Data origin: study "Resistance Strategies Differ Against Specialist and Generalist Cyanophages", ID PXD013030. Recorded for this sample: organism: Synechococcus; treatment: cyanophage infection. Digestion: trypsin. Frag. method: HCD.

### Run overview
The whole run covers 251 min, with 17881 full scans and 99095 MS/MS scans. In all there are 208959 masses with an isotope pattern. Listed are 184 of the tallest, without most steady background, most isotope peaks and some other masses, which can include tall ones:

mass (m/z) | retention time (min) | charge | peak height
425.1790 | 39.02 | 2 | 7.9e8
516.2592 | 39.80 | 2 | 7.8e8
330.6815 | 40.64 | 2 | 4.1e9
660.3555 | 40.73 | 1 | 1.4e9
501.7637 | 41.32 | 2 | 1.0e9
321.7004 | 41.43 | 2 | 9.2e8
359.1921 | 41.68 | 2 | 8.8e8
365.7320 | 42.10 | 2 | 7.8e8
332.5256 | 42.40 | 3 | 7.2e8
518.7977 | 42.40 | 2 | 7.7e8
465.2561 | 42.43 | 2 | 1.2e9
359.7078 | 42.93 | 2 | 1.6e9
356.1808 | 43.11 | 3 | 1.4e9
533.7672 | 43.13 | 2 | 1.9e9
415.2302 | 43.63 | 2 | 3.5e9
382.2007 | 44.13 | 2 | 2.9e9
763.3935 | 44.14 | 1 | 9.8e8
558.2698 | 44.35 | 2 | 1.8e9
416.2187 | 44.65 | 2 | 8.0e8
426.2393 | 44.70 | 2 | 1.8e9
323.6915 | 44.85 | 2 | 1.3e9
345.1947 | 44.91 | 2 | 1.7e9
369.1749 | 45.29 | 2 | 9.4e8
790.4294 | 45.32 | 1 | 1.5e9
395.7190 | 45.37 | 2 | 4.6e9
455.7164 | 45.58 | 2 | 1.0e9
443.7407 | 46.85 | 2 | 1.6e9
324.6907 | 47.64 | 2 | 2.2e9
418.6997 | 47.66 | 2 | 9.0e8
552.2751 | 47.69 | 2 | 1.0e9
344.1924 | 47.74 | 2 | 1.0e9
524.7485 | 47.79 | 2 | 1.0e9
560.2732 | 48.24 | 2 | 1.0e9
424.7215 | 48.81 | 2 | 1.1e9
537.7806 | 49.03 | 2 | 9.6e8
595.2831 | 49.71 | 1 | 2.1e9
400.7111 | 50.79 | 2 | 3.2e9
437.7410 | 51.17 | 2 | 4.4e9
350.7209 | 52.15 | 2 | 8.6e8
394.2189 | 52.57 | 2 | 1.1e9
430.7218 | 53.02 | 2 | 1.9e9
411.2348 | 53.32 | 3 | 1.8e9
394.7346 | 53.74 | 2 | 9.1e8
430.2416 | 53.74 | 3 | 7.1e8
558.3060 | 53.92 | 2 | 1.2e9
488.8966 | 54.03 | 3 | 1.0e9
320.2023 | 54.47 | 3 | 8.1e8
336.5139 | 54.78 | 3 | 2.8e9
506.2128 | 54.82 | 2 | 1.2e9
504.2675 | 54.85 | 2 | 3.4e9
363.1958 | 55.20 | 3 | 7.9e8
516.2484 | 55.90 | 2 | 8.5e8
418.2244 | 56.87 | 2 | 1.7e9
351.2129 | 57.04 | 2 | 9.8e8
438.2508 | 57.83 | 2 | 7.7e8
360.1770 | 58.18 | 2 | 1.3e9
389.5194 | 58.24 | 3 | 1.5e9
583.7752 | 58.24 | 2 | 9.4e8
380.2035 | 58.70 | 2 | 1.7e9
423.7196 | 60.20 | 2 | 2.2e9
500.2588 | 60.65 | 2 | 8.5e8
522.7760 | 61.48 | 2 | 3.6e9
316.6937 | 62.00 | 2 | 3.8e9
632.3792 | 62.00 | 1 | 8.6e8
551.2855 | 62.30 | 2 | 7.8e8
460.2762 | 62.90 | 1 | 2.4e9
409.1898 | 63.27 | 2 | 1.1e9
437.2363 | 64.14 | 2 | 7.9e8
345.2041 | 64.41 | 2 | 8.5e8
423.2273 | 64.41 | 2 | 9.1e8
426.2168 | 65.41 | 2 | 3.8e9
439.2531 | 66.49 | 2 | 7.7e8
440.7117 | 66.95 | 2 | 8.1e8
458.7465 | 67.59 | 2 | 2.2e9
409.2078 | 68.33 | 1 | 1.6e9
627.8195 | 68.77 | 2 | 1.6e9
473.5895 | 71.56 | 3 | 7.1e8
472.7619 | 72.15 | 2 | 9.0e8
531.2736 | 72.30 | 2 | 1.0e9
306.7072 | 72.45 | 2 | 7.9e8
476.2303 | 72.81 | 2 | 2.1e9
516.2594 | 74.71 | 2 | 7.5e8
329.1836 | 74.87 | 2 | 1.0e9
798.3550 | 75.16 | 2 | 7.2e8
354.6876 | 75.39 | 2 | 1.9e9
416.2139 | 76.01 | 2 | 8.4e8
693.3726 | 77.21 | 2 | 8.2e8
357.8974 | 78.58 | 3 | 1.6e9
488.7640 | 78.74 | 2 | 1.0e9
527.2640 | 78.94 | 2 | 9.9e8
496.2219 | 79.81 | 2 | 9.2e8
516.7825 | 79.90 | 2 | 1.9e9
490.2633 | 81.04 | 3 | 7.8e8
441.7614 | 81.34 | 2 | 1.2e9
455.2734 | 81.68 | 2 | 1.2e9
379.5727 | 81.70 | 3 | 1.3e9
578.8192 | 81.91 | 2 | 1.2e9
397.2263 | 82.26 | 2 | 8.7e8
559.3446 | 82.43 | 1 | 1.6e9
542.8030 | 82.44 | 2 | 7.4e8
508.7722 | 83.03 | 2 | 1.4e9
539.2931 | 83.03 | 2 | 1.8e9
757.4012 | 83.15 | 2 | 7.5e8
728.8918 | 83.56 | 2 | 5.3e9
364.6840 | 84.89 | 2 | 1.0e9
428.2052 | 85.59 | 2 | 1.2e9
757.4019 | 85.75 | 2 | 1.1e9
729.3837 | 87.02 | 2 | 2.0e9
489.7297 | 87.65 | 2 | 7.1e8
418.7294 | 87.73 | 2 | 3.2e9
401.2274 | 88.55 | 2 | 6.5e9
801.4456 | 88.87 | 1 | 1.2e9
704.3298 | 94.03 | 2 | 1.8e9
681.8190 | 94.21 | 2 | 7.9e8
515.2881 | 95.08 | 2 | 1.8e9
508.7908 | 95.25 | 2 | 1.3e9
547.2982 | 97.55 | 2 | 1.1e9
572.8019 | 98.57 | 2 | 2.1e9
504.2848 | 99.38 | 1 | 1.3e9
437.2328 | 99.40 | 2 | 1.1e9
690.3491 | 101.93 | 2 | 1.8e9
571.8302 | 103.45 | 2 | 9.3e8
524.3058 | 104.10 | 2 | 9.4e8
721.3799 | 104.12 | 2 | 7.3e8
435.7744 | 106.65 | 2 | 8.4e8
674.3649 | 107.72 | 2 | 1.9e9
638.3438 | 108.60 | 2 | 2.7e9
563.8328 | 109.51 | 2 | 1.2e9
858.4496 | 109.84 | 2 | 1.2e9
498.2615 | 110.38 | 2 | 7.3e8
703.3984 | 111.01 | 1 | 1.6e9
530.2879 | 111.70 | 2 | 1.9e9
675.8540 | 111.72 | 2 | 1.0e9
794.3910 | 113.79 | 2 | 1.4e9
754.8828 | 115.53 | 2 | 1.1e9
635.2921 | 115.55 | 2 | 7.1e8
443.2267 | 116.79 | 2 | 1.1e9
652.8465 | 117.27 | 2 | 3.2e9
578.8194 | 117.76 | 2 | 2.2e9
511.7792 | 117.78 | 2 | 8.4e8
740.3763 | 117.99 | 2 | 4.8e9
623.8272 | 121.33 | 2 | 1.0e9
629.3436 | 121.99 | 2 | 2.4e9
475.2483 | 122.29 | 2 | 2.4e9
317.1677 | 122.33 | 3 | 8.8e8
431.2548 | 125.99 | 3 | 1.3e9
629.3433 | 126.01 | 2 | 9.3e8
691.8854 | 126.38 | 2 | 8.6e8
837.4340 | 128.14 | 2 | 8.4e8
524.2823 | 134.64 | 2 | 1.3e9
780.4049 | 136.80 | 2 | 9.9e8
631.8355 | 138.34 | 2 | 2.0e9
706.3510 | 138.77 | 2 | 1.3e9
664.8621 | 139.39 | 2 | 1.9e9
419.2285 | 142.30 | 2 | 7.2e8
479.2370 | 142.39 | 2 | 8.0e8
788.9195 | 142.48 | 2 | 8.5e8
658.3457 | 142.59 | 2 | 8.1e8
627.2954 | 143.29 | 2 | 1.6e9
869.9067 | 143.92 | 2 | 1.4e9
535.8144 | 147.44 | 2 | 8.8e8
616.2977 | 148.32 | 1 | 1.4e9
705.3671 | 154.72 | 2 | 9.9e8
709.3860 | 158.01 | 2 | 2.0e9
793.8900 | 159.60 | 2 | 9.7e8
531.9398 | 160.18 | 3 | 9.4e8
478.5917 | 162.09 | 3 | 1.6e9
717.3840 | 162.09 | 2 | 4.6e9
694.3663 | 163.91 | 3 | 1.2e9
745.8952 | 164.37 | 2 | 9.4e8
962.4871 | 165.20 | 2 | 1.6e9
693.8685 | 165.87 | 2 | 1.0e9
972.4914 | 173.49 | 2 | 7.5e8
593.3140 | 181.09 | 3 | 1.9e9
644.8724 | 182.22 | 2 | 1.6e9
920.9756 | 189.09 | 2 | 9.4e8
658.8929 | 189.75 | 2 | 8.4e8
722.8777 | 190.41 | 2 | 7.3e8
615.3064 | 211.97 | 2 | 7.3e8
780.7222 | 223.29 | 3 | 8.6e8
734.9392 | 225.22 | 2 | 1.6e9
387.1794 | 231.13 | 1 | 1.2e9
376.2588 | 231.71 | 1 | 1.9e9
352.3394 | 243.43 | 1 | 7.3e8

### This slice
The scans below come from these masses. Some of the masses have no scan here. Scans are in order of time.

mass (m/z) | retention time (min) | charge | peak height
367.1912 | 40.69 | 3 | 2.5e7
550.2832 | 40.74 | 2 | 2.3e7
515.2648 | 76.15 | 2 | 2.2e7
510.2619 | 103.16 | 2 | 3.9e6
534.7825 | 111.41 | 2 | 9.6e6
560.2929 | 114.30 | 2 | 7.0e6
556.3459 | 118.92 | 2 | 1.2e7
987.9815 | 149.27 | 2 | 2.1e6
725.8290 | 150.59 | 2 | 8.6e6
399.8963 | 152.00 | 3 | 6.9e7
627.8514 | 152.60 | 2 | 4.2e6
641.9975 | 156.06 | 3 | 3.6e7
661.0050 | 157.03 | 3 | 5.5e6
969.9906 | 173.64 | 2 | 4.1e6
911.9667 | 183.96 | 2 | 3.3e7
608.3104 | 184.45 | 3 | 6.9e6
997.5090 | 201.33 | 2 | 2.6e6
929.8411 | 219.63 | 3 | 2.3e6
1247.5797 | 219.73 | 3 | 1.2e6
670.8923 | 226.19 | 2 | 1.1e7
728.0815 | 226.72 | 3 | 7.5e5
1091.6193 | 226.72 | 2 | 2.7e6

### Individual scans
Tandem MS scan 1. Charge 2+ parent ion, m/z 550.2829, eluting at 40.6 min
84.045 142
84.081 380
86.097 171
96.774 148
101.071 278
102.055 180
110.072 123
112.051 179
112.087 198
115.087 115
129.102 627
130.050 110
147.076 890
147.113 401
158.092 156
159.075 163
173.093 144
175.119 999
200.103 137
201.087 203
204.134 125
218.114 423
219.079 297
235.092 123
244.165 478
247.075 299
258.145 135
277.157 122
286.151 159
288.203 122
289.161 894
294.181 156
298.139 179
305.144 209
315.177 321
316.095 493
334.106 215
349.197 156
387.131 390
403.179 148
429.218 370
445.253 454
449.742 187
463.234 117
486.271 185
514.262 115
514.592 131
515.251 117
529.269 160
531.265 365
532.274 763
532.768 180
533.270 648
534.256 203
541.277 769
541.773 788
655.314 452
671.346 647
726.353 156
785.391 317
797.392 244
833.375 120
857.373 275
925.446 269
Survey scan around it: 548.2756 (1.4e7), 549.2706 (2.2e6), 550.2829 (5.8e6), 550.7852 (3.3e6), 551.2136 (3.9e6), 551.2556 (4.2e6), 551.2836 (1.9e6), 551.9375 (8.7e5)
Potential peptides:
1. ASRNPEAAQR [near certain]
Assignments: {"y1": 175.119, "prec-NH3 2+": 541.773, "prec-H2O 2+": 541.277, "y6": 671.346, "y4": 445.253, "b6": 655.314, "b4": 429.218, "b3": 315.177, "y7": 785.391, "imm. Q": 101.071, "b9": 925.446, "b8": 797.392, "imm. R-NH3": 112.087, "imm. E": 102.055, "int. PEA": 298.139, "b2": 159.075, "y2-NH3": 286.151, "b7": 726.353, "y1-NH3": 158.092, "imm. E-H2O": 84.045, "b9 2+": 463.234}

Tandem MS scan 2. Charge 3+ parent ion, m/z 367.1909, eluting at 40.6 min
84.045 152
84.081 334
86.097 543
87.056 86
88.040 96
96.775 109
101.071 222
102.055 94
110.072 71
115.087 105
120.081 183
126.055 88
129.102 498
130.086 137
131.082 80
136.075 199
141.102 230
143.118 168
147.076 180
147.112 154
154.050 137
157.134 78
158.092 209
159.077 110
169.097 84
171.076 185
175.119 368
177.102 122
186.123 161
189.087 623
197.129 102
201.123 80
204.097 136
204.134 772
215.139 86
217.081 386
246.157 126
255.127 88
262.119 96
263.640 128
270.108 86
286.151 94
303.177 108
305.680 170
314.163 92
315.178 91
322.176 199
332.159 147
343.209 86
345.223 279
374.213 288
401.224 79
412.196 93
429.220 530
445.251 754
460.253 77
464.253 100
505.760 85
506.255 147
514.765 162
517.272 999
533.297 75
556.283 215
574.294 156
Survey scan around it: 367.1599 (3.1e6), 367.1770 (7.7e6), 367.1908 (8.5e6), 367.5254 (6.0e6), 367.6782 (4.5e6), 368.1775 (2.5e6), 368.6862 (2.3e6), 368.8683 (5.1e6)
The same neutral mass as scan 1, at another charge and at about the same time. The peaks in common include scan 1's b2, b3, b4, y1 and y4.
Potential peptides:
1. ASRNPEAAQR [near certain]
Assignments: {"y4": 445.251, "b4": 429.220, "y1": 175.119, "y3": 374.213, "imm. Q": 101.071, "y5-H2O": 556.283, "b3 2+": 158.092, "y9 2+": 514.765, "y5": 574.294, "imm. E-H2O": 84.045, "y9-NH3 2+": 506.255, "b5 2+": 263.640, "b2": 159.077, "y2": 303.177, "y2-NH3": 286.151, "imm. E": 102.055, "b4-NH3": 412.196, "b3": 315.178, "b5-NH3 2+": 255.127, "imm. N": 87.056, "y9-H2O 2+": 505.760, "a2": 131.082, "a4": 401.224}

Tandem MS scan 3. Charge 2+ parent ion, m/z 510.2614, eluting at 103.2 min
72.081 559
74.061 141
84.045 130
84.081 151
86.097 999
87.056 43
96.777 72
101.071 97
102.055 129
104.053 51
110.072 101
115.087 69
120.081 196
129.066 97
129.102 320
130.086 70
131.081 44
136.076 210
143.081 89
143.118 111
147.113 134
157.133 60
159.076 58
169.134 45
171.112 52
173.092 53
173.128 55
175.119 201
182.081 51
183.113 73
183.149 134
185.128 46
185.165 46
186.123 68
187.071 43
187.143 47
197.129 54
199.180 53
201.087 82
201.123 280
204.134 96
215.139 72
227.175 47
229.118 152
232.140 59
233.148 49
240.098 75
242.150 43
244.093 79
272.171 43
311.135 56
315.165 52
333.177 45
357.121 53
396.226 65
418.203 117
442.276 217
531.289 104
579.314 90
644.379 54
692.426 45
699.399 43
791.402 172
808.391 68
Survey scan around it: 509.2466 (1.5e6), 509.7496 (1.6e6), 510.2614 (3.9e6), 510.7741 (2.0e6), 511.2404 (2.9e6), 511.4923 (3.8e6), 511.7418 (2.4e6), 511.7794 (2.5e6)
Potential peptides:
1. VESFDPVAR [very likely]
Assignments: {"imm. V": 72.081, "a2": 201.123, "y4": 442.276, "y1": 175.119, "imm. F": 120.081, "y7": 791.402, "b2": 229.118, "imm. E-H2O": 84.045, "imm. E": 102.055}

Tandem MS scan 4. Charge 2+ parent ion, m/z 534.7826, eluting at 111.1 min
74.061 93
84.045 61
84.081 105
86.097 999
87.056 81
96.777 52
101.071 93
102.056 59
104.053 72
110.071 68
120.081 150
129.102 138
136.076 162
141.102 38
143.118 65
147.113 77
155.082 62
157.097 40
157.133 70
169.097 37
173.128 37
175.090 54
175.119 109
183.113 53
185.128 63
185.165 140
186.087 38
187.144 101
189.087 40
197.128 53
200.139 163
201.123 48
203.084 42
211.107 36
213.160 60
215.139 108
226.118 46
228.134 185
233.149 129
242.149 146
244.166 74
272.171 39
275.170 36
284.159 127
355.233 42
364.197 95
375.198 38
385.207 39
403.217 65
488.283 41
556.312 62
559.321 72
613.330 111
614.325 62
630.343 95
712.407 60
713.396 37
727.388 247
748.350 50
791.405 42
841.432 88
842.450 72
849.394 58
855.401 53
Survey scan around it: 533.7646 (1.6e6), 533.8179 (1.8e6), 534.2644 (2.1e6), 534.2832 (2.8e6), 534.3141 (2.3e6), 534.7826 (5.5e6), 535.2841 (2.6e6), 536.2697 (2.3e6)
Potential peptides:
1. NLNPPFNPR [very likely]
Assignments: {"imm. L/I": 86.097, "y6": 727.388, "b2": 228.134, "a2": 200.139, "imm. F": 120.081, "y1": 175.119, "y6 2+": 364.197, "y5": 630.343, "y7": 841.432, "a1": 87.056, "y2": 272.171, "b2-NH3": 211.107}

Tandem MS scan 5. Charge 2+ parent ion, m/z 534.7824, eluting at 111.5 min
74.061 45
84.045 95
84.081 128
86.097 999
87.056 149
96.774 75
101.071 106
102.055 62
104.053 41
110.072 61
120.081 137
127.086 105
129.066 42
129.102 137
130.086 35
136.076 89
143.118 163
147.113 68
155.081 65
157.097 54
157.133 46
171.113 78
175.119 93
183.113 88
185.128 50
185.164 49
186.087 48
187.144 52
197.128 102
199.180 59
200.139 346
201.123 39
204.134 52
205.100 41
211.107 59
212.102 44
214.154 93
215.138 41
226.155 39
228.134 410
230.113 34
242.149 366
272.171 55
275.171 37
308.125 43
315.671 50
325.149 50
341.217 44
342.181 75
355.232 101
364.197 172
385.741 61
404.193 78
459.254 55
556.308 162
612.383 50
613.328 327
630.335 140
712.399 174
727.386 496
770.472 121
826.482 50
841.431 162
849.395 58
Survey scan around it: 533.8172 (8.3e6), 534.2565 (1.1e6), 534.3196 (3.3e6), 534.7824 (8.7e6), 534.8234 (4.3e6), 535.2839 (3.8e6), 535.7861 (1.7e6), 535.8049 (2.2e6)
Same precursor as scan 4 and at about the same time. The peaks in common include that scan's b2, y1, y2, y5, y6, y6 2+ and y7.
Potential peptides:
1. NLNPPFNPR [very likely]
Assignments: {"imm. L/I": 86.097, "y6": 727.386, "b2": 228.134, "a2": 200.139, "y6 2+": 364.197, "y7": 841.431, "a1": 87.056, "y5": 630.335, "imm. F": 120.081, "y1": 175.119, "int. PPF": 342.181, "b2-NH3": 211.107, "y2": 272.171, "y5 2+": 315.671, "b3-NH3": 325.149, "int. NP": 212.102}

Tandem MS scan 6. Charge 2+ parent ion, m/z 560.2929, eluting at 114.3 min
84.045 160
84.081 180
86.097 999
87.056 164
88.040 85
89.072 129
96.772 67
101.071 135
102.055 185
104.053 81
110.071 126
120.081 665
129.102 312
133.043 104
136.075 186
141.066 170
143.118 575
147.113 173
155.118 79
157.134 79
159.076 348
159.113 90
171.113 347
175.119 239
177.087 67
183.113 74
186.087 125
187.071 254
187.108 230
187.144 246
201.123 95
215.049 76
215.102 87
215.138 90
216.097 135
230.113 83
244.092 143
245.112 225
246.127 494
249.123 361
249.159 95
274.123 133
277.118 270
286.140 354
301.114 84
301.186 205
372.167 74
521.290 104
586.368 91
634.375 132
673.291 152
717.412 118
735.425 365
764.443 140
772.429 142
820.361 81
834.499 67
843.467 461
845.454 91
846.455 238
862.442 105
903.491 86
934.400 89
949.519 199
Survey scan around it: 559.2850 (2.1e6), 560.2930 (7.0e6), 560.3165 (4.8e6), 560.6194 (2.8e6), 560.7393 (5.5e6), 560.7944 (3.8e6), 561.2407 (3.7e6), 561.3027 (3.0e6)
Potential peptides:
1. FEAGELQVAR [likely]
Assignments: {"imm. L/I": 86.097, "imm. F": 120.081, "y8": 843.467, "a2": 249.123, "b2": 277.118, "y1": 175.119, "imm. E": 102.055, "imm. E-H2O": 84.045, "y7": 772.429, "imm. Q": 101.071, "y5": 586.368}

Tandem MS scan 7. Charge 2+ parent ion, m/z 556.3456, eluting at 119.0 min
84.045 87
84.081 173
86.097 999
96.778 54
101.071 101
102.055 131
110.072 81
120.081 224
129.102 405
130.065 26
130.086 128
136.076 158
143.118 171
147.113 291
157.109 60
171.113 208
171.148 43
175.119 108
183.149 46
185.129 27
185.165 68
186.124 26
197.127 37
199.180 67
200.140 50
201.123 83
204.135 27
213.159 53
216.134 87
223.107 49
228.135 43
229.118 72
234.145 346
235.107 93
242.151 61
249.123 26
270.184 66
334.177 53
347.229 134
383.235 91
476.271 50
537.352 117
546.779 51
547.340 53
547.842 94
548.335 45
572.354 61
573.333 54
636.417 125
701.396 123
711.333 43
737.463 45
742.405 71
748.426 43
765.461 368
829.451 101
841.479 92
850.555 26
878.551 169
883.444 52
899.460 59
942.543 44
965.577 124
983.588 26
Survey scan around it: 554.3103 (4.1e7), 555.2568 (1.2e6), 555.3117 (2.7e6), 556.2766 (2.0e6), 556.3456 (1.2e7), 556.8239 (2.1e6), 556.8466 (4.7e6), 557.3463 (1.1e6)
Potential peptides:
1. RLPGIVELSK [near certain]
Assignments: {"imm. L/I": 86.097, "y1-H2O": 129.102, "b7": 765.461, "y2": 234.145, "y1": 147.113, "int. GI": 171.113, "imm. K-NH3": 84.081, "int. GI-CO": 143.118, "b8": 878.551, "y3": 347.229, "imm. E": 102.055, "y1-NH3": 130.086, "b6": 636.417, "b9": 965.577, "b5": 537.352, "b7 2+": 383.235, "imm. E-H2O": 84.045, "y2-H2O": 216.134, "int. LS": 201.123, "int. VE": 229.118, "int. IV-CO": 185.165, "int. IV": 213.159, "prec-H2O 2+": 547.340, "y4": 476.271, "a7": 737.463, "a8": 850.555}

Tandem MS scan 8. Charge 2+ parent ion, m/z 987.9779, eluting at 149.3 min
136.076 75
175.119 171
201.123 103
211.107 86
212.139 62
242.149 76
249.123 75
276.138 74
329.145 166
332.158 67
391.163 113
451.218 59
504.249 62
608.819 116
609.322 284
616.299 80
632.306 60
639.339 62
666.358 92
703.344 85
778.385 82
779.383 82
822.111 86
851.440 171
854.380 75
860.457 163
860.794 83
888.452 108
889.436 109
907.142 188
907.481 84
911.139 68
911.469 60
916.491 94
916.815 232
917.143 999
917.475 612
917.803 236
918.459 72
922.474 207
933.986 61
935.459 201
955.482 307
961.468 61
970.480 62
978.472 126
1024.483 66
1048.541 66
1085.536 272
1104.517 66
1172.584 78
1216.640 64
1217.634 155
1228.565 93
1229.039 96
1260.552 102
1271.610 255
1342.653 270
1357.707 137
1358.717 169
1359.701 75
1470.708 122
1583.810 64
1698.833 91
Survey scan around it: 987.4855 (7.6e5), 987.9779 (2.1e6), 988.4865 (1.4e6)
Potential peptides:
1. M[Oxidation]KDLQAWYAGQGYSLAR at M+1 [near certain]
Assignments: {"prec-CH4SO 2+": 955.482, "y10": 1085.536, "y12": 1342.653, "y11": 1271.610, "y9": 922.474, "y8": 851.440, "y1": 175.119, "prec-H2O 2+": 978.472, "y13": 1470.708, "b3": 391.163, "y6": 666.358, "y15": 1698.833, "b6": 703.344, "imm. Y": 136.076, "b2": 276.138, "y14": 1583.810, "b4": 504.249, "b2-CH4SO": 212.139, "b5": 632.306}

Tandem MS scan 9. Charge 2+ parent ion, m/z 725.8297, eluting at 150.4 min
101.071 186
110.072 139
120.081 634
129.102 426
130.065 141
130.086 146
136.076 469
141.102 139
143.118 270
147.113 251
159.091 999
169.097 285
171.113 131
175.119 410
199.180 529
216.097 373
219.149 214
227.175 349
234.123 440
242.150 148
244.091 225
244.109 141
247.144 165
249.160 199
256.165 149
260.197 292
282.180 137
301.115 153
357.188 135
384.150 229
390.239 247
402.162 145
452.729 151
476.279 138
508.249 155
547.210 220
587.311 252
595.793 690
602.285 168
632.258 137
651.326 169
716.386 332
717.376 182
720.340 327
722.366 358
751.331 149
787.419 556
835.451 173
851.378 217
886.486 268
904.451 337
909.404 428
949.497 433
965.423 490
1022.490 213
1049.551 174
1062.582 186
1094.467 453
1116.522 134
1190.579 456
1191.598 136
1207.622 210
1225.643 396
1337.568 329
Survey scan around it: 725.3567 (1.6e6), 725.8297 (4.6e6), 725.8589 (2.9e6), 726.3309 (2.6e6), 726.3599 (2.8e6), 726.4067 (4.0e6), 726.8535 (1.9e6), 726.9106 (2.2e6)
Potential peptides:
1. IGWENMDETDLK [near certain]
Assignments: {"imm. W": 159.091, "y8": 965.423, "y9": 1094.467, "y1-H2O": 129.102, "y11": 1337.568, "y6": 720.340, "y2": 260.197, "a2": 143.118, "y1": 147.113, "y7": 851.378, "y1-NH3": 130.086, "y10-NH3 2+": 632.258, "b3": 357.188, "b2": 171.113}

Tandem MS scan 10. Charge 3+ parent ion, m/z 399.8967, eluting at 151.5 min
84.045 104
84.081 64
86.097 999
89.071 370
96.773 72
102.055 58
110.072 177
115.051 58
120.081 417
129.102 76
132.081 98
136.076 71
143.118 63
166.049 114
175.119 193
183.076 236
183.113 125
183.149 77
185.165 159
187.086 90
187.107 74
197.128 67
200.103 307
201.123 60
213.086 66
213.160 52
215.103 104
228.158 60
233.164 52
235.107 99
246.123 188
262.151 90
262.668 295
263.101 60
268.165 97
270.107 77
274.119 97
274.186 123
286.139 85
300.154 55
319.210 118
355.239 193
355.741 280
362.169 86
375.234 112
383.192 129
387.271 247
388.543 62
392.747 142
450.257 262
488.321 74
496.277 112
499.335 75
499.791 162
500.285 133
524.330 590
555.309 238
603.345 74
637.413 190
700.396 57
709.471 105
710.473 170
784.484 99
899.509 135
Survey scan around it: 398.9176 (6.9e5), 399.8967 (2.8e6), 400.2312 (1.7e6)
Potential peptides:
1. AQVDFIHLVR [near certain]
Assignments: {"imm. L/I": 86.097, "y4": 524.330, "imm. F": 120.081, "b2": 200.103, "y4 2+": 262.668, "y7 2+": 450.257, "y3": 387.271, "y9-NH3 2+": 555.309, "b2-NH3": 183.076, "y1": 175.119, "y5": 637.413, "imm. H": 110.072, "y8 2+": 499.791, "int. LV-CO": 185.165, "y6 2+": 392.747, "y7": 899.509, "y2": 274.186, "y5 2+": 319.210, "imm. Q-NH3": 84.045, "int. VD": 215.103, "int. DF-CO": 235.107, "y6": 784.484, "int. VDF": 362.169, "int. VD-CO": 187.107, "int. DF": 263.101, "int. LV": 213.160}

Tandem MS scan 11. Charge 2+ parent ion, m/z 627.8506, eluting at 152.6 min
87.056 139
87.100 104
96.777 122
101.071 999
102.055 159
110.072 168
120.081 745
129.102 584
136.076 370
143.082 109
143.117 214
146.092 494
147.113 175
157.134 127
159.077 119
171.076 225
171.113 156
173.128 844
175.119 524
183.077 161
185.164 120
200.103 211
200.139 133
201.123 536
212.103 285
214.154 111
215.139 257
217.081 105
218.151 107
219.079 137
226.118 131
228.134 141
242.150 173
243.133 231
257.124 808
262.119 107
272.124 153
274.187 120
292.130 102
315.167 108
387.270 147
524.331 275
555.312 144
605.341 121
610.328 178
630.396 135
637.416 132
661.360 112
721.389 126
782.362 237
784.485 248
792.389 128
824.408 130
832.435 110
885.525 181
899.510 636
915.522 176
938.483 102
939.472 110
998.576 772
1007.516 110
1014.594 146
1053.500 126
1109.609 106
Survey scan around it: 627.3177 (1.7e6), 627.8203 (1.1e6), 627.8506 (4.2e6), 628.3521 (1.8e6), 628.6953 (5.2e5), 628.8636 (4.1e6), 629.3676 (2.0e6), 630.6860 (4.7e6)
Against scan 10, this peptide measures about 57.02 Da heavier. The peaks in common include scan 10's y1, y2, y3, y4, y5, y6 and y7. Shifted by that mass: that scan's b2 to 257.124.
Potential peptides:
1. [Carbamidomethyl]-AQVDFIHLVR [likely]
Assignments: {"a1": 101.071, "b2": 257.124, "y8": 998.576, "imm. F": 120.081, "y7": 899.510, "y1": 175.119, "y4": 524.331, "y6": 784.485, "imm. H": 110.072, "y3": 387.270, "y9-NH3 2+": 555.312, "y5": 637.416, "y2": 274.187, "y9-NH3": 1109.609}

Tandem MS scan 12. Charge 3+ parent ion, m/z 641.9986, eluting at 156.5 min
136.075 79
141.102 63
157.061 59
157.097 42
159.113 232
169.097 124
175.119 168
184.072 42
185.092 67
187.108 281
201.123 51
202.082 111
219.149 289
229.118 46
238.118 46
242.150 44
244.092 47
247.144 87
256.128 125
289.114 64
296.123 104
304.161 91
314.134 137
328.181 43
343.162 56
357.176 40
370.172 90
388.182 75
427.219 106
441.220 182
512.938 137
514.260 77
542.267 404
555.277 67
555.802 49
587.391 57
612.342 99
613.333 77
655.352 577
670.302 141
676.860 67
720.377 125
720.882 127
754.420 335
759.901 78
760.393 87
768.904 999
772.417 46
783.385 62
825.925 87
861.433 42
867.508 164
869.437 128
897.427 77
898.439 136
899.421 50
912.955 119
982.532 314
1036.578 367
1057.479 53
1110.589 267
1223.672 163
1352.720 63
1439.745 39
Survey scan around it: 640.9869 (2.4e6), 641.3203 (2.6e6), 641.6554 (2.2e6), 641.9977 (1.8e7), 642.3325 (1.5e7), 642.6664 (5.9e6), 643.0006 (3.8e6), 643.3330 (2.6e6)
Potential peptides:
1. VSSNPSELQDLVLTHER [near certain]
Assignments: {"y13 2+": 768.904, "y5": 655.352, "y4": 542.267, "y6": 754.420, "y8": 982.532, "b2": 187.108, "y9": 1110.589, "a2": 159.113, "y3": 441.220, "y1": 175.119, "y7": 867.508, "y10": 1223.672, "int. PSELQD": 670.302, "int. PSE": 314.134, "y15 2+": 869.437, "y12 2+ M+1": 720.882, "y12 2+": 720.377, "b3-H2O": 256.128, "b2-H2O": 169.097, "y16 2+": 912.955, "int. SN": 202.082, "int. PSEL": 427.219, "int. PSE-H2O": 296.123, "y10 2+": 612.342, "y2": 304.161, "b4-H2O": 370.172, "y13-NH3 2+": 760.393, "y14 2+": 825.925, "y13-H2O 2+": 759.901, "b4": 388.182, "int. PSELQ": 555.277, "y11 2+": 676.860, "int. PS": 185.092, "int. SSN": 289.114, "y11": 1352.720, "b10": 1057.479, "int. DL-CO": 201.123, "y9 2+": 555.802, "int. QD": 244.092, "int. DL": 229.118, "int. LQ": 242.150, "y5 2+": 328.181, "int. SN-H2O": 184.072, "int. PS-CO": 157.097, "int. LQD": 357.176, "y12": 1439.745}

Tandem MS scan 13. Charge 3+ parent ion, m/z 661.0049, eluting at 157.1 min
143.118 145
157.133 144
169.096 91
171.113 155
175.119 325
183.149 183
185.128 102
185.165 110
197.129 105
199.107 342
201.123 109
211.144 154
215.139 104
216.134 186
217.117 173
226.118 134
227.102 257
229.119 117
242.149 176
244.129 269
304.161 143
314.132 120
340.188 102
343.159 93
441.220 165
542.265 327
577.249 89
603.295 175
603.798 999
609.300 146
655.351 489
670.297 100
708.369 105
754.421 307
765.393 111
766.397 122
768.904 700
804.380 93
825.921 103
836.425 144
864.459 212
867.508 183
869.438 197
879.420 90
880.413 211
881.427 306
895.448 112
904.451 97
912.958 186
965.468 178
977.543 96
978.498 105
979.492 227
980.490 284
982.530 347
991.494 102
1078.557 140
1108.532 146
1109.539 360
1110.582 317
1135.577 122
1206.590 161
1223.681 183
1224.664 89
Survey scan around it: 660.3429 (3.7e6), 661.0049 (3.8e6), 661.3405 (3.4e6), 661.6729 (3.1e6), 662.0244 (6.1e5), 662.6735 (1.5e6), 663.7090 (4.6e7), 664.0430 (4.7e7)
Against scan 12, this peptide measures about 57.02 Da heavier. The peaks in common include that scan's y7, y8, y9, y10, y13 2+, y14 2+, y15 2+ and y16 2+. Moved by the same mass: that scan's b2 to 244.129.
Potential peptides:
1. [Carbamidomethyl]-VSSNPSELQDLVLTHER [very likely]
Assignments: {"y13 2+": 768.904, "y5": 655.351, "y8": 982.530, "y1": 175.119, "y9": 1110.582, "y6": 754.421, "b2": 244.129, "y15 2+": 869.438, "a2": 216.134, "y16 2+": 912.958, "y7": 867.508, "y10": 1223.681, "y3": 441.220, "y2": 304.161, "b2-H2O": 226.118, "int. PSE": 314.132, "y14 2+": 825.921, "y16-NH3 2+": 904.451}

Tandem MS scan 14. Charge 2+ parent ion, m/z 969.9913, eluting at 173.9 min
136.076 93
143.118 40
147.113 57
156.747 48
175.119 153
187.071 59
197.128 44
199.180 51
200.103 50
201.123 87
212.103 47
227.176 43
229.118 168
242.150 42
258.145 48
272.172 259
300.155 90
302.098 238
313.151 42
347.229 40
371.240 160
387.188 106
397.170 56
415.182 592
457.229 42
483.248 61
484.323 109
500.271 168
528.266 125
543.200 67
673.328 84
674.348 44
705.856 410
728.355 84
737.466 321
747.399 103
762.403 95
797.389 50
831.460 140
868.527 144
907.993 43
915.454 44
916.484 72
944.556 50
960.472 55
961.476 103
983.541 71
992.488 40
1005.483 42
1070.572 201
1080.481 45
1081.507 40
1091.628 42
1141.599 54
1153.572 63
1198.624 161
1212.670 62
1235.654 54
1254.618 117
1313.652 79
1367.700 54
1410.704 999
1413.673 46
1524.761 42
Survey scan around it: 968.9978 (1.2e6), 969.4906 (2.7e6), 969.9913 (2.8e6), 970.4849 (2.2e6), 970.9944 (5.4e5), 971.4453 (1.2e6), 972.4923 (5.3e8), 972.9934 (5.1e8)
Potential peptides:
1. LSANWITGDIAAHVNSNR [very likely]
Assignments: {"y1": 175.119, "y12": 1254.618, "prec-NH3 2+": 961.476, "b2": 201.123, "y11": 1153.572, "y13": 1367.700}

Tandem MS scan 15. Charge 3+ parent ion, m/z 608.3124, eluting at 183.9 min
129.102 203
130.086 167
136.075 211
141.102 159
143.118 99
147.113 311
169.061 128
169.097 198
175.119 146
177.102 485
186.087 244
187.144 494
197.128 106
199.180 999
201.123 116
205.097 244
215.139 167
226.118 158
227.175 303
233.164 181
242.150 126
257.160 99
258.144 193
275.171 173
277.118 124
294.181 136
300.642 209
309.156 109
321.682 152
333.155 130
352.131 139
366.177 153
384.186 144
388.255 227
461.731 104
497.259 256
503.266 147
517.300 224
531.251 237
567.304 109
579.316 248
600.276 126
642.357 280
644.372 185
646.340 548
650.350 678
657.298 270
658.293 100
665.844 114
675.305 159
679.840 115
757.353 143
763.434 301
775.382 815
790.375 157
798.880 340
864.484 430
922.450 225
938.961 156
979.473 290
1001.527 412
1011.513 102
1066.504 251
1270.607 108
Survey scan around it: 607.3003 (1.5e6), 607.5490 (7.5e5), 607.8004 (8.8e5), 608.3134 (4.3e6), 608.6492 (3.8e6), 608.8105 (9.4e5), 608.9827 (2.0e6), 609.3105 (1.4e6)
Potential peptides:
1. LIPAGTGFSGFEEELQK [near certain]
Assignments: {"a2": 199.180, "y6": 775.382, "y5": 646.340, "y15 2+": 798.880, "y1": 147.113, "b2": 227.175, "y8": 979.473, "y9": 1066.504, "y3": 388.255, "y7": 922.450, "y4": 517.300, "y1-H2O": 129.102, "y2-NH3": 258.144, "y2": 275.171, "y1-NH3": 130.086, "int. PAG": 226.118, "int. PAGTG": 384.186, "y7 2+": 461.731, "y2-H2O": 257.160}
Further peaks fit a co-eluting peptide: GFM[Oxidation]TIAGDLFK, charge 2, m/z 608.31; its peaks: b2 205.097, y2 294.181, b3 352.131, y5 579.316, y6 650.350, y7 763.434, y8 864.484, y9 1011.513

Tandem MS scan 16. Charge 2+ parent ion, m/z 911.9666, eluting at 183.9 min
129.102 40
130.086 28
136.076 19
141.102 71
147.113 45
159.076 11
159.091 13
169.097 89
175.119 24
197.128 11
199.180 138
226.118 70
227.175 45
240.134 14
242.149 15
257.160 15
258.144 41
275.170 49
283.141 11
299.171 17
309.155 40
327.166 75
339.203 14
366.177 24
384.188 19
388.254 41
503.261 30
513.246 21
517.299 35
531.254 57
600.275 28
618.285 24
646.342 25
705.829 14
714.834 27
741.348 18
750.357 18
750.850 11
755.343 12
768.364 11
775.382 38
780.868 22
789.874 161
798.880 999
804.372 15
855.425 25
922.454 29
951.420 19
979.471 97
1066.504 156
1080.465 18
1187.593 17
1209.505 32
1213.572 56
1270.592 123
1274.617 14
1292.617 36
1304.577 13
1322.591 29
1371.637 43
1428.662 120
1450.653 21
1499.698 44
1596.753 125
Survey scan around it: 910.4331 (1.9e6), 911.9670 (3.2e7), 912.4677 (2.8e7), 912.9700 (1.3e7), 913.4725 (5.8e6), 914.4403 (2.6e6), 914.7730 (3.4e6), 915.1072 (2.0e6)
The same neutral mass as scan 15, in a different charge state and at about the same time. Recurring here: that scan's y3, y4, y5, y6, y7, y8, y9 and y15 2+.
Potential peptides:
1. LIPAGTGFSGFEEELQK [near certain]
Assignments: {"y15 2+": 798.880, "y15-H2O 2+": 789.874, "y9": 1066.504, "a2": 199.180, "y15": 1596.753, "y11": 1270.592, "y13": 1428.662, "y8": 979.471, "int. PA": 169.097, "int. PAGT": 327.166, "int. PA-CO": 141.102, "int. PAG": 226.118, "int. PAGTGF": 531.254, "y10": 1213.572, "y2": 275.170, "b2": 227.175, "y1": 147.113, "y14": 1499.698, "y12": 1371.637, "y3": 388.254, "y2-NH3": 258.144, "y1-H2O": 129.102, "y6": 775.382, "y4": 517.299, "y7": 922.454, "y1-NH3": 130.086, "y13 2+": 714.834, "y16 2+": 855.425, "y5": 646.342, "int. PAGTG": 384.188, "y14 2+": 750.357, "y14-H2O 2+": 741.348, "y2-H2O": 257.160, "int. LQ": 242.149, "int. IPAG": 339.203, "y13-H2O 2+": 705.829, "int. GT": 159.076}

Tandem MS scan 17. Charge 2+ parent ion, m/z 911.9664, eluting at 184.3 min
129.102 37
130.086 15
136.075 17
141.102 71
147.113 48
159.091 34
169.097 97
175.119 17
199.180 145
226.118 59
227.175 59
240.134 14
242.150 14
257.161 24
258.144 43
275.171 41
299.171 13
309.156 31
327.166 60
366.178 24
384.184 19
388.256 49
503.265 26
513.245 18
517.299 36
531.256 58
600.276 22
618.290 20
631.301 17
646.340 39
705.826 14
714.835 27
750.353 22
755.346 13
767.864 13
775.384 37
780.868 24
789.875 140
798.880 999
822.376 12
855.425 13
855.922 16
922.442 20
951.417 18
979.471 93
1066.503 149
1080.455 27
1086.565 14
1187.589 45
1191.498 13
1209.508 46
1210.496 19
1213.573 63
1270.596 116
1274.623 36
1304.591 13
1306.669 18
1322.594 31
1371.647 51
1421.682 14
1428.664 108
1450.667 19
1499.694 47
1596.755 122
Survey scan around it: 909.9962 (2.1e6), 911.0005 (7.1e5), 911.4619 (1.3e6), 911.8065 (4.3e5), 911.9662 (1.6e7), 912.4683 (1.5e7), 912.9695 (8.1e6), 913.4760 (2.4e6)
Same precursor as scan 16 and at about the same time. Shared peaks include scan 16's y12, y13, y13 2+, y14, y14 2+, y15, y15 2+ and y16 2+.
Potential peptides:
1. LIPAGTGFSGFEEELQK [near certain]
Assignments: {"y15 2+": 798.880, "y9": 1066.503, "a2": 199.180, "y15-H2O 2+": 789.875, "y15": 1596.755, "y11": 1270.596, "y13": 1428.664, "int. PA": 169.097, "y8": 979.471, "int. PA-CO": 141.102, "y10": 1213.573, "int. PAGT": 327.166, "b2": 227.175, "int. PAG": 226.118, "int. PAGTGF": 531.256, "y12": 1371.647, "y3": 388.256, "y1": 147.113, "y14": 1499.694, "y2-NH3": 258.144, "y2": 275.171, "y5": 646.340, "y6": 775.384, "y1-H2O": 129.102, "y4": 517.299, "y13 2+": 714.835, "y2-H2O": 257.161, "y14 2+": 750.353, "y7": 922.442, "int. PAGTG": 384.184, "y16 2+ M+1": 855.922, "y1-NH3": 130.086, "int. LQ": 242.150, "y13-H2O 2+": 705.826, "y16 2+": 855.425}

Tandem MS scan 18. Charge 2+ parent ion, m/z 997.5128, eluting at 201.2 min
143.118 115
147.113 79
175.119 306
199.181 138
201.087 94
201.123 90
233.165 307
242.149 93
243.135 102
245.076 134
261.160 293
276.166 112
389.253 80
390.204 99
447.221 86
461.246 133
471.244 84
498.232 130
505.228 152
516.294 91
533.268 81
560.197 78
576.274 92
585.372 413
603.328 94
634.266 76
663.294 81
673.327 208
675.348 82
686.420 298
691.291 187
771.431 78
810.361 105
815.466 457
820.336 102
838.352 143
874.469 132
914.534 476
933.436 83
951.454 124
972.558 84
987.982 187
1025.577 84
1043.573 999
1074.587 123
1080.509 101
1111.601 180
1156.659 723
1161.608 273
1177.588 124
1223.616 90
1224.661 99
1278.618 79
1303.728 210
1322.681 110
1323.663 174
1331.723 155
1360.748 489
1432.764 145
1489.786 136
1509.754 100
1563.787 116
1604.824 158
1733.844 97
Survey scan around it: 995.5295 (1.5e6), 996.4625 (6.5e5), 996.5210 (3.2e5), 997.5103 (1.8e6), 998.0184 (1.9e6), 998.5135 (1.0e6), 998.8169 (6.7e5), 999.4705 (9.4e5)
Potential peptides:
1. FLEDEGFIEVETPVLTR [near certain]
Assignments: {"y9": 1043.573, "y10": 1156.659, "y12": 1360.748, "y8": 914.534, "y7": 815.466, "y5": 585.372, "a2": 233.165, "y1": 175.119, "y6": 686.420, "b2": 261.160, "y11": 1303.728, "b6": 691.291, "y14": 1604.824, "b4": 505.228, "b7": 838.352, "y13": 1489.786, "int. ED": 245.076, "b8": 951.454, "y2": 276.166, "b7-H2O": 820.336, "int. LE": 243.135, "b9": 1080.509, "b3": 390.204, "y15": 1733.844, "int. EGFI": 447.221, "int. IEVE": 471.244, "y9-H2O": 1025.577, "b8-H2O": 933.436, "a6": 663.294, "y3": 389.253, "b5": 634.266}

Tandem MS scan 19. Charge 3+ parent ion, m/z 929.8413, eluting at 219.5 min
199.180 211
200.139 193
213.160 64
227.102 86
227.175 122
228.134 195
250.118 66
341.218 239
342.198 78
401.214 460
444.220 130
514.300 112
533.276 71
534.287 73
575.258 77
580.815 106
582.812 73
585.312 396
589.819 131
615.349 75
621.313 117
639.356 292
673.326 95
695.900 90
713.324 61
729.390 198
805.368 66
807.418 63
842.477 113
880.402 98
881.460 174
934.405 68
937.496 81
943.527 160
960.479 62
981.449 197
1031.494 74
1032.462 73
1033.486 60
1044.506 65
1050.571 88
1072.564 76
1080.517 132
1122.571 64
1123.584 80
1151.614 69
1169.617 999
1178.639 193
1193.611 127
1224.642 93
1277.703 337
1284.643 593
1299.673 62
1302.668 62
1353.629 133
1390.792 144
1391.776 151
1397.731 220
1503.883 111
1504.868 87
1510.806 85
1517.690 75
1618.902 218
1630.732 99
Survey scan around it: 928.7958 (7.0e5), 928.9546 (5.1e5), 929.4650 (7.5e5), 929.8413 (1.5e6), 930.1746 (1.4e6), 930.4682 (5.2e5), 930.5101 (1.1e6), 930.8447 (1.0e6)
Potential peptides:
1. NLIGAFHQPSLVLIDPETLNTLPER [near certain]
Assignments: {"y10": 1169.617, "y11": 1284.643, "y3": 401.214, "y10 2+": 585.312, "b12": 1277.703, "b12 2+": 639.356, "b3": 341.218, "y12": 1397.731, "b15": 1618.902, "int. LI-CO": 199.180, "y6": 729.390, "b2": 228.134, "a2": 200.139, "b11": 1178.639, "b8": 881.460, "y8": 943.527, "b13": 1390.792, "b11 2+": 589.819, "int. LI": 227.175, "y7": 842.477, "y4": 514.300, "b14": 1503.883, "b11-H2O 2+": 580.815, "b13 2+": 695.900, "int. PE": 227.102, "y13": 1510.806, "y9": 1072.564, "y5": 615.349, "b10 2+": 533.276, "y10-H2O": 1151.614, "int. LV": 213.160}

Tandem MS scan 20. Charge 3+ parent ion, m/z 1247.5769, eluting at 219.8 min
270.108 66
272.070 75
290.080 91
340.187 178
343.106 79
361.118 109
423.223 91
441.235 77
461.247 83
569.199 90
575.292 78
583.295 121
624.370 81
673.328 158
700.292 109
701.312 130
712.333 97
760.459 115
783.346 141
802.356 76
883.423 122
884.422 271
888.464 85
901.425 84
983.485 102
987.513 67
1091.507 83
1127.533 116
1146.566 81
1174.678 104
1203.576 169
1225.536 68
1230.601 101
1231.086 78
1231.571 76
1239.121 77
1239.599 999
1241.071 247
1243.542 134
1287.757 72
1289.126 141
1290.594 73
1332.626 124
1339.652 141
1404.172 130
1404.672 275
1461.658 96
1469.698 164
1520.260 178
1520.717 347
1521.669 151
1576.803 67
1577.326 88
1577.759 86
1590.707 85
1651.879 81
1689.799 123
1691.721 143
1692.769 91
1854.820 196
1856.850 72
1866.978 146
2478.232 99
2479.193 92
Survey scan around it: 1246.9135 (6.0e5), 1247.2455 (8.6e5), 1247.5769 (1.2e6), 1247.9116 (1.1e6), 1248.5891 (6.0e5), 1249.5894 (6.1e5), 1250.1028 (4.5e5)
Potential peptides:
1. EC[Carbamidomethyl]APELTMETVPSLNLVYTEEEGYVTAEHAEAR at M+2 [near certain]
Assignments: {"y22 2+": 1239.599, "y25 2+ M+1": 1404.672, "y8": 884.422, "y16": 1854.820, "int. PEL": 340.187, "y11": 1203.576, "y26 2+": 1469.698, "y15": 1691.721, "b7-H2O": 783.346, "y23 2+": 1289.126, "y24 2+": 1339.652, "b11-H2O": 1243.542, "y25 2+": 1404.172, "y12": 1332.626, "y30 2+": 1689.799, "y5": 583.295, "b3": 361.118, "b6": 700.292, "y9": 983.485, "y22-H2O 2+": 1230.601, "y6": 712.333, "y13": 1461.658, "b2": 290.080, "b5-H2O": 569.199, "y14": 1590.707, "y10": 1146.566, "int. PSLNLV": 624.370, "b3-H2O": 343.106, "y22-NH3 2+": 1231.086, "int. PELT": 441.235, "b2-H2O": 272.070}

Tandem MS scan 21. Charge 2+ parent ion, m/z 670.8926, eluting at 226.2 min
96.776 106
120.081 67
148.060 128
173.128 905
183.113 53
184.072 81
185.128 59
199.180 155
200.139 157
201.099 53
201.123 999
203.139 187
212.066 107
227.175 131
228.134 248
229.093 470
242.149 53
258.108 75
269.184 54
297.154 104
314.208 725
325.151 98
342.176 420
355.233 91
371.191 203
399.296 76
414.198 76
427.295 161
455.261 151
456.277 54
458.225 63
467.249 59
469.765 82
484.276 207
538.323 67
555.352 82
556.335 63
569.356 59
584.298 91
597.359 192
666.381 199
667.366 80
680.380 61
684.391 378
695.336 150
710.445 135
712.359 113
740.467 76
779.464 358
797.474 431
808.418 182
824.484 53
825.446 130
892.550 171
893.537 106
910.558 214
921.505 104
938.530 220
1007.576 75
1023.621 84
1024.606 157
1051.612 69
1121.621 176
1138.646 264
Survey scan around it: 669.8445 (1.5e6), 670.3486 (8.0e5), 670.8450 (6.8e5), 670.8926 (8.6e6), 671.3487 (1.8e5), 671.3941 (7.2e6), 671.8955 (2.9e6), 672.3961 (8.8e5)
Potential peptides:
1. TVLIQELINNIA [near certain]
Assignments: {"b2": 201.123, "a2": 173.128, "b3": 314.208, "int. NN": 229.093, "b7": 797.474, "int. INN": 342.176, "b6": 684.391, "b7-H2O": 779.464, "b10": 1138.646, "int. IN": 228.134, "b8": 910.558, "int. LIQE": 484.276, "int. IQE": 371.191, "b6-H2O": 666.381, "y2": 203.139, "b10-NH3": 1121.621, "b8-H2O": 892.550, "b4": 427.295, "b9": 1024.606, "int. IN-CO": 200.139, "int. LI-CO": 199.180, "int. LINN": 455.261, "int. LI": 227.175, "b8-NH3": 893.537, "int. LIQ": 355.233, "b5": 555.352, "b6-NH3": 667.366, "y4-NH3": 414.198, "a4": 399.296, "b9-NH3": 1007.576, "int. QE": 258.108, "b5-NH3": 538.323, "y2-H2O": 185.128, "int. IQ": 242.149, "b2-H2O": 183.113, "int. NN-CO": 201.099}

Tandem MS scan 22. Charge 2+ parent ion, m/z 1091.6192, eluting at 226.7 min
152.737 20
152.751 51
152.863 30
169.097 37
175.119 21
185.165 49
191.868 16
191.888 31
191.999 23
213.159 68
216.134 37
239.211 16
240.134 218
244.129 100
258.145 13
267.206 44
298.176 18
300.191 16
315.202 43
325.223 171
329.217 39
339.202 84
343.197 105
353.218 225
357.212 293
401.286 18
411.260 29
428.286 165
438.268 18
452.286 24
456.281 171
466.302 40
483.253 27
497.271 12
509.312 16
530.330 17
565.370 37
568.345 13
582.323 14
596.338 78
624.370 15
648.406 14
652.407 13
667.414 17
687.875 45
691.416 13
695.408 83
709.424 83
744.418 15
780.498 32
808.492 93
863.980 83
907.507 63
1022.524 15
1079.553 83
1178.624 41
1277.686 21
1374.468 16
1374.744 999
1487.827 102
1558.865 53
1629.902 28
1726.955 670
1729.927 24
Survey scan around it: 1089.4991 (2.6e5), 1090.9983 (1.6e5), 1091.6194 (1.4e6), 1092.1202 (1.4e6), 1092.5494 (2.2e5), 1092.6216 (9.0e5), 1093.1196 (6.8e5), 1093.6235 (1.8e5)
Potential peptides:
1. IVSGVPAAIPVVGDFMVELLR [near certain]
Assignments: {"y12": 1374.744, "y16": 1726.955, "b4": 357.212, "int. PAAI": 353.218, "int. PAA": 240.134, "b5": 456.281, "a5": 428.286, "int. VSGV": 343.197, "y13": 1487.827, "int. VSG": 244.129, "b9": 808.492, "b4-H2O": 339.202, "y9": 1079.553, "b8": 695.408, "y16 2+": 863.980, "b2": 213.159, "y7": 907.507, "y14": 1558.865, "a2": 185.165, "y12 2+": 687.875, "y10": 1178.624, "a4": 329.217, "int. PA": 169.097, "a9": 780.498, "y15": 1629.902, "y11": 1277.686, "y1": 175.119, "y3": 401.286, "b5-H2O": 438.268, "y4": 530.330, "a8": 667.414, "b3": 300.191, "b7": 624.370, "y13 2+": 744.418, "y8": 1022.524}

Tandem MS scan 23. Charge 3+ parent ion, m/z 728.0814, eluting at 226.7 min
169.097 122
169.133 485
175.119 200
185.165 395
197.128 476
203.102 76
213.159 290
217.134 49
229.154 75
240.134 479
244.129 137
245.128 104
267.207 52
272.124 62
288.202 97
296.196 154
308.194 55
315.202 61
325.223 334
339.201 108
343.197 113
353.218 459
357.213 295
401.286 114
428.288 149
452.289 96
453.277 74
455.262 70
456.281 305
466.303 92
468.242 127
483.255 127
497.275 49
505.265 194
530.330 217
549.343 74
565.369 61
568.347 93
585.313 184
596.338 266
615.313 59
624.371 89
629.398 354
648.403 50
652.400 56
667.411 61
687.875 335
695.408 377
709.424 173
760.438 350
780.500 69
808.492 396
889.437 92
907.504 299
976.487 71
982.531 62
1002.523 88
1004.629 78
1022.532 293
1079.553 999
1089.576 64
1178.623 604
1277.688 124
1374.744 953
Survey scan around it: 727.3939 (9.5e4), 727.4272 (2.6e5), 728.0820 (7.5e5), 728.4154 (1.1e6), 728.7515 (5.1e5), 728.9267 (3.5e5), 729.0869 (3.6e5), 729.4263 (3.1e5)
Same neutral mass as scan 22, at another charge and at about the same time. The peaks in common include scan 22's y4, y7, y8, y9, y10, y11, y12 and y12 2+.
Potential peptides:
1. IVSGVPAAIPVVGDFMVELLR [near certain]
Assignments: {"y9": 1079.553, "y12": 1374.744, "y10": 1178.623, "int. VP-CO": 169.133, "int. PAA": 240.134, "int. VP": 197.128, "int. PAAI": 353.218, "b9": 808.492, "a2": 185.165, "b8": 695.408, "y5": 629.398, "y6": 760.438, "y12 2+": 687.875, "b5": 456.281, "y7": 907.504, "b4": 357.213, "y8": 1022.532, "b2": 213.159, "y4": 530.330, "y1": 175.119, "int. PVV": 296.196, "a5": 428.288, "int. VSG": 244.129, "int. PVVGD": 468.242, "y11": 1277.688, "int. PA": 169.097, "y3": 401.286, "int. VSGV": 343.197, "b4-H2O": 339.201, "y2": 288.202, "b7": 624.371, "a9": 780.500, "int. VGD": 272.124, "a8": 667.411, "y5 2+": 315.202, "int. PVVGDF": 615.313}

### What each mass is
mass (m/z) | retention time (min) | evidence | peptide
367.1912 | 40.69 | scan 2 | ASRNPEAAQR
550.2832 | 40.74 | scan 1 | ASRNPEAAQR
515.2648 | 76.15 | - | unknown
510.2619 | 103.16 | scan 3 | VESFDPVAR
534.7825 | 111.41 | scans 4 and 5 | NLNPPFNPR
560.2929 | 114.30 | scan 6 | FEAGELQVAR (uncertain)
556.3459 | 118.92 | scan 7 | RLPGIVELSK
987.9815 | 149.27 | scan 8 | M[Oxidation]KDLQAWYAGQGYSLAR at M+1
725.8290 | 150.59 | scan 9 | IGWENMDETDLK
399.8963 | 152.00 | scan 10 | AQVDFIHLVR
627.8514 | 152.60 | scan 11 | [Carbamidomethyl]-AQVDFIHLVR (uncertain)
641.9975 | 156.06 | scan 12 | VSSNPSELQDLVLTHER
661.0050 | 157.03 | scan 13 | [Carbamidomethyl]-VSSNPSELQDLVLTHER
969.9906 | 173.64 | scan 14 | LSANWITGDIAAHVNSNR
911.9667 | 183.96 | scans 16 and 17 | LIPAGTGFSGFEEELQK
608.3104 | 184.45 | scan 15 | LIPAGTGFSGFEEELQK
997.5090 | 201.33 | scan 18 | FLEDEGFIEVETPVLTR
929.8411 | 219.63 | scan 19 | NLIGAFHQPSLVLIDPETLNTLPER
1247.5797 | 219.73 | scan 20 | EC[Carbamidomethyl]APELTMETVPSLNLVYTEEEGYVTAEHAEAR at M+2
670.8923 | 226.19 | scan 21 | TVLIQELINNIA
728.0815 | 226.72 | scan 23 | IVSGVPAAIPVVGDFMVELLR
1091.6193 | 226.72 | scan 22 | IVSGVPAAIPVVGDFMVELLR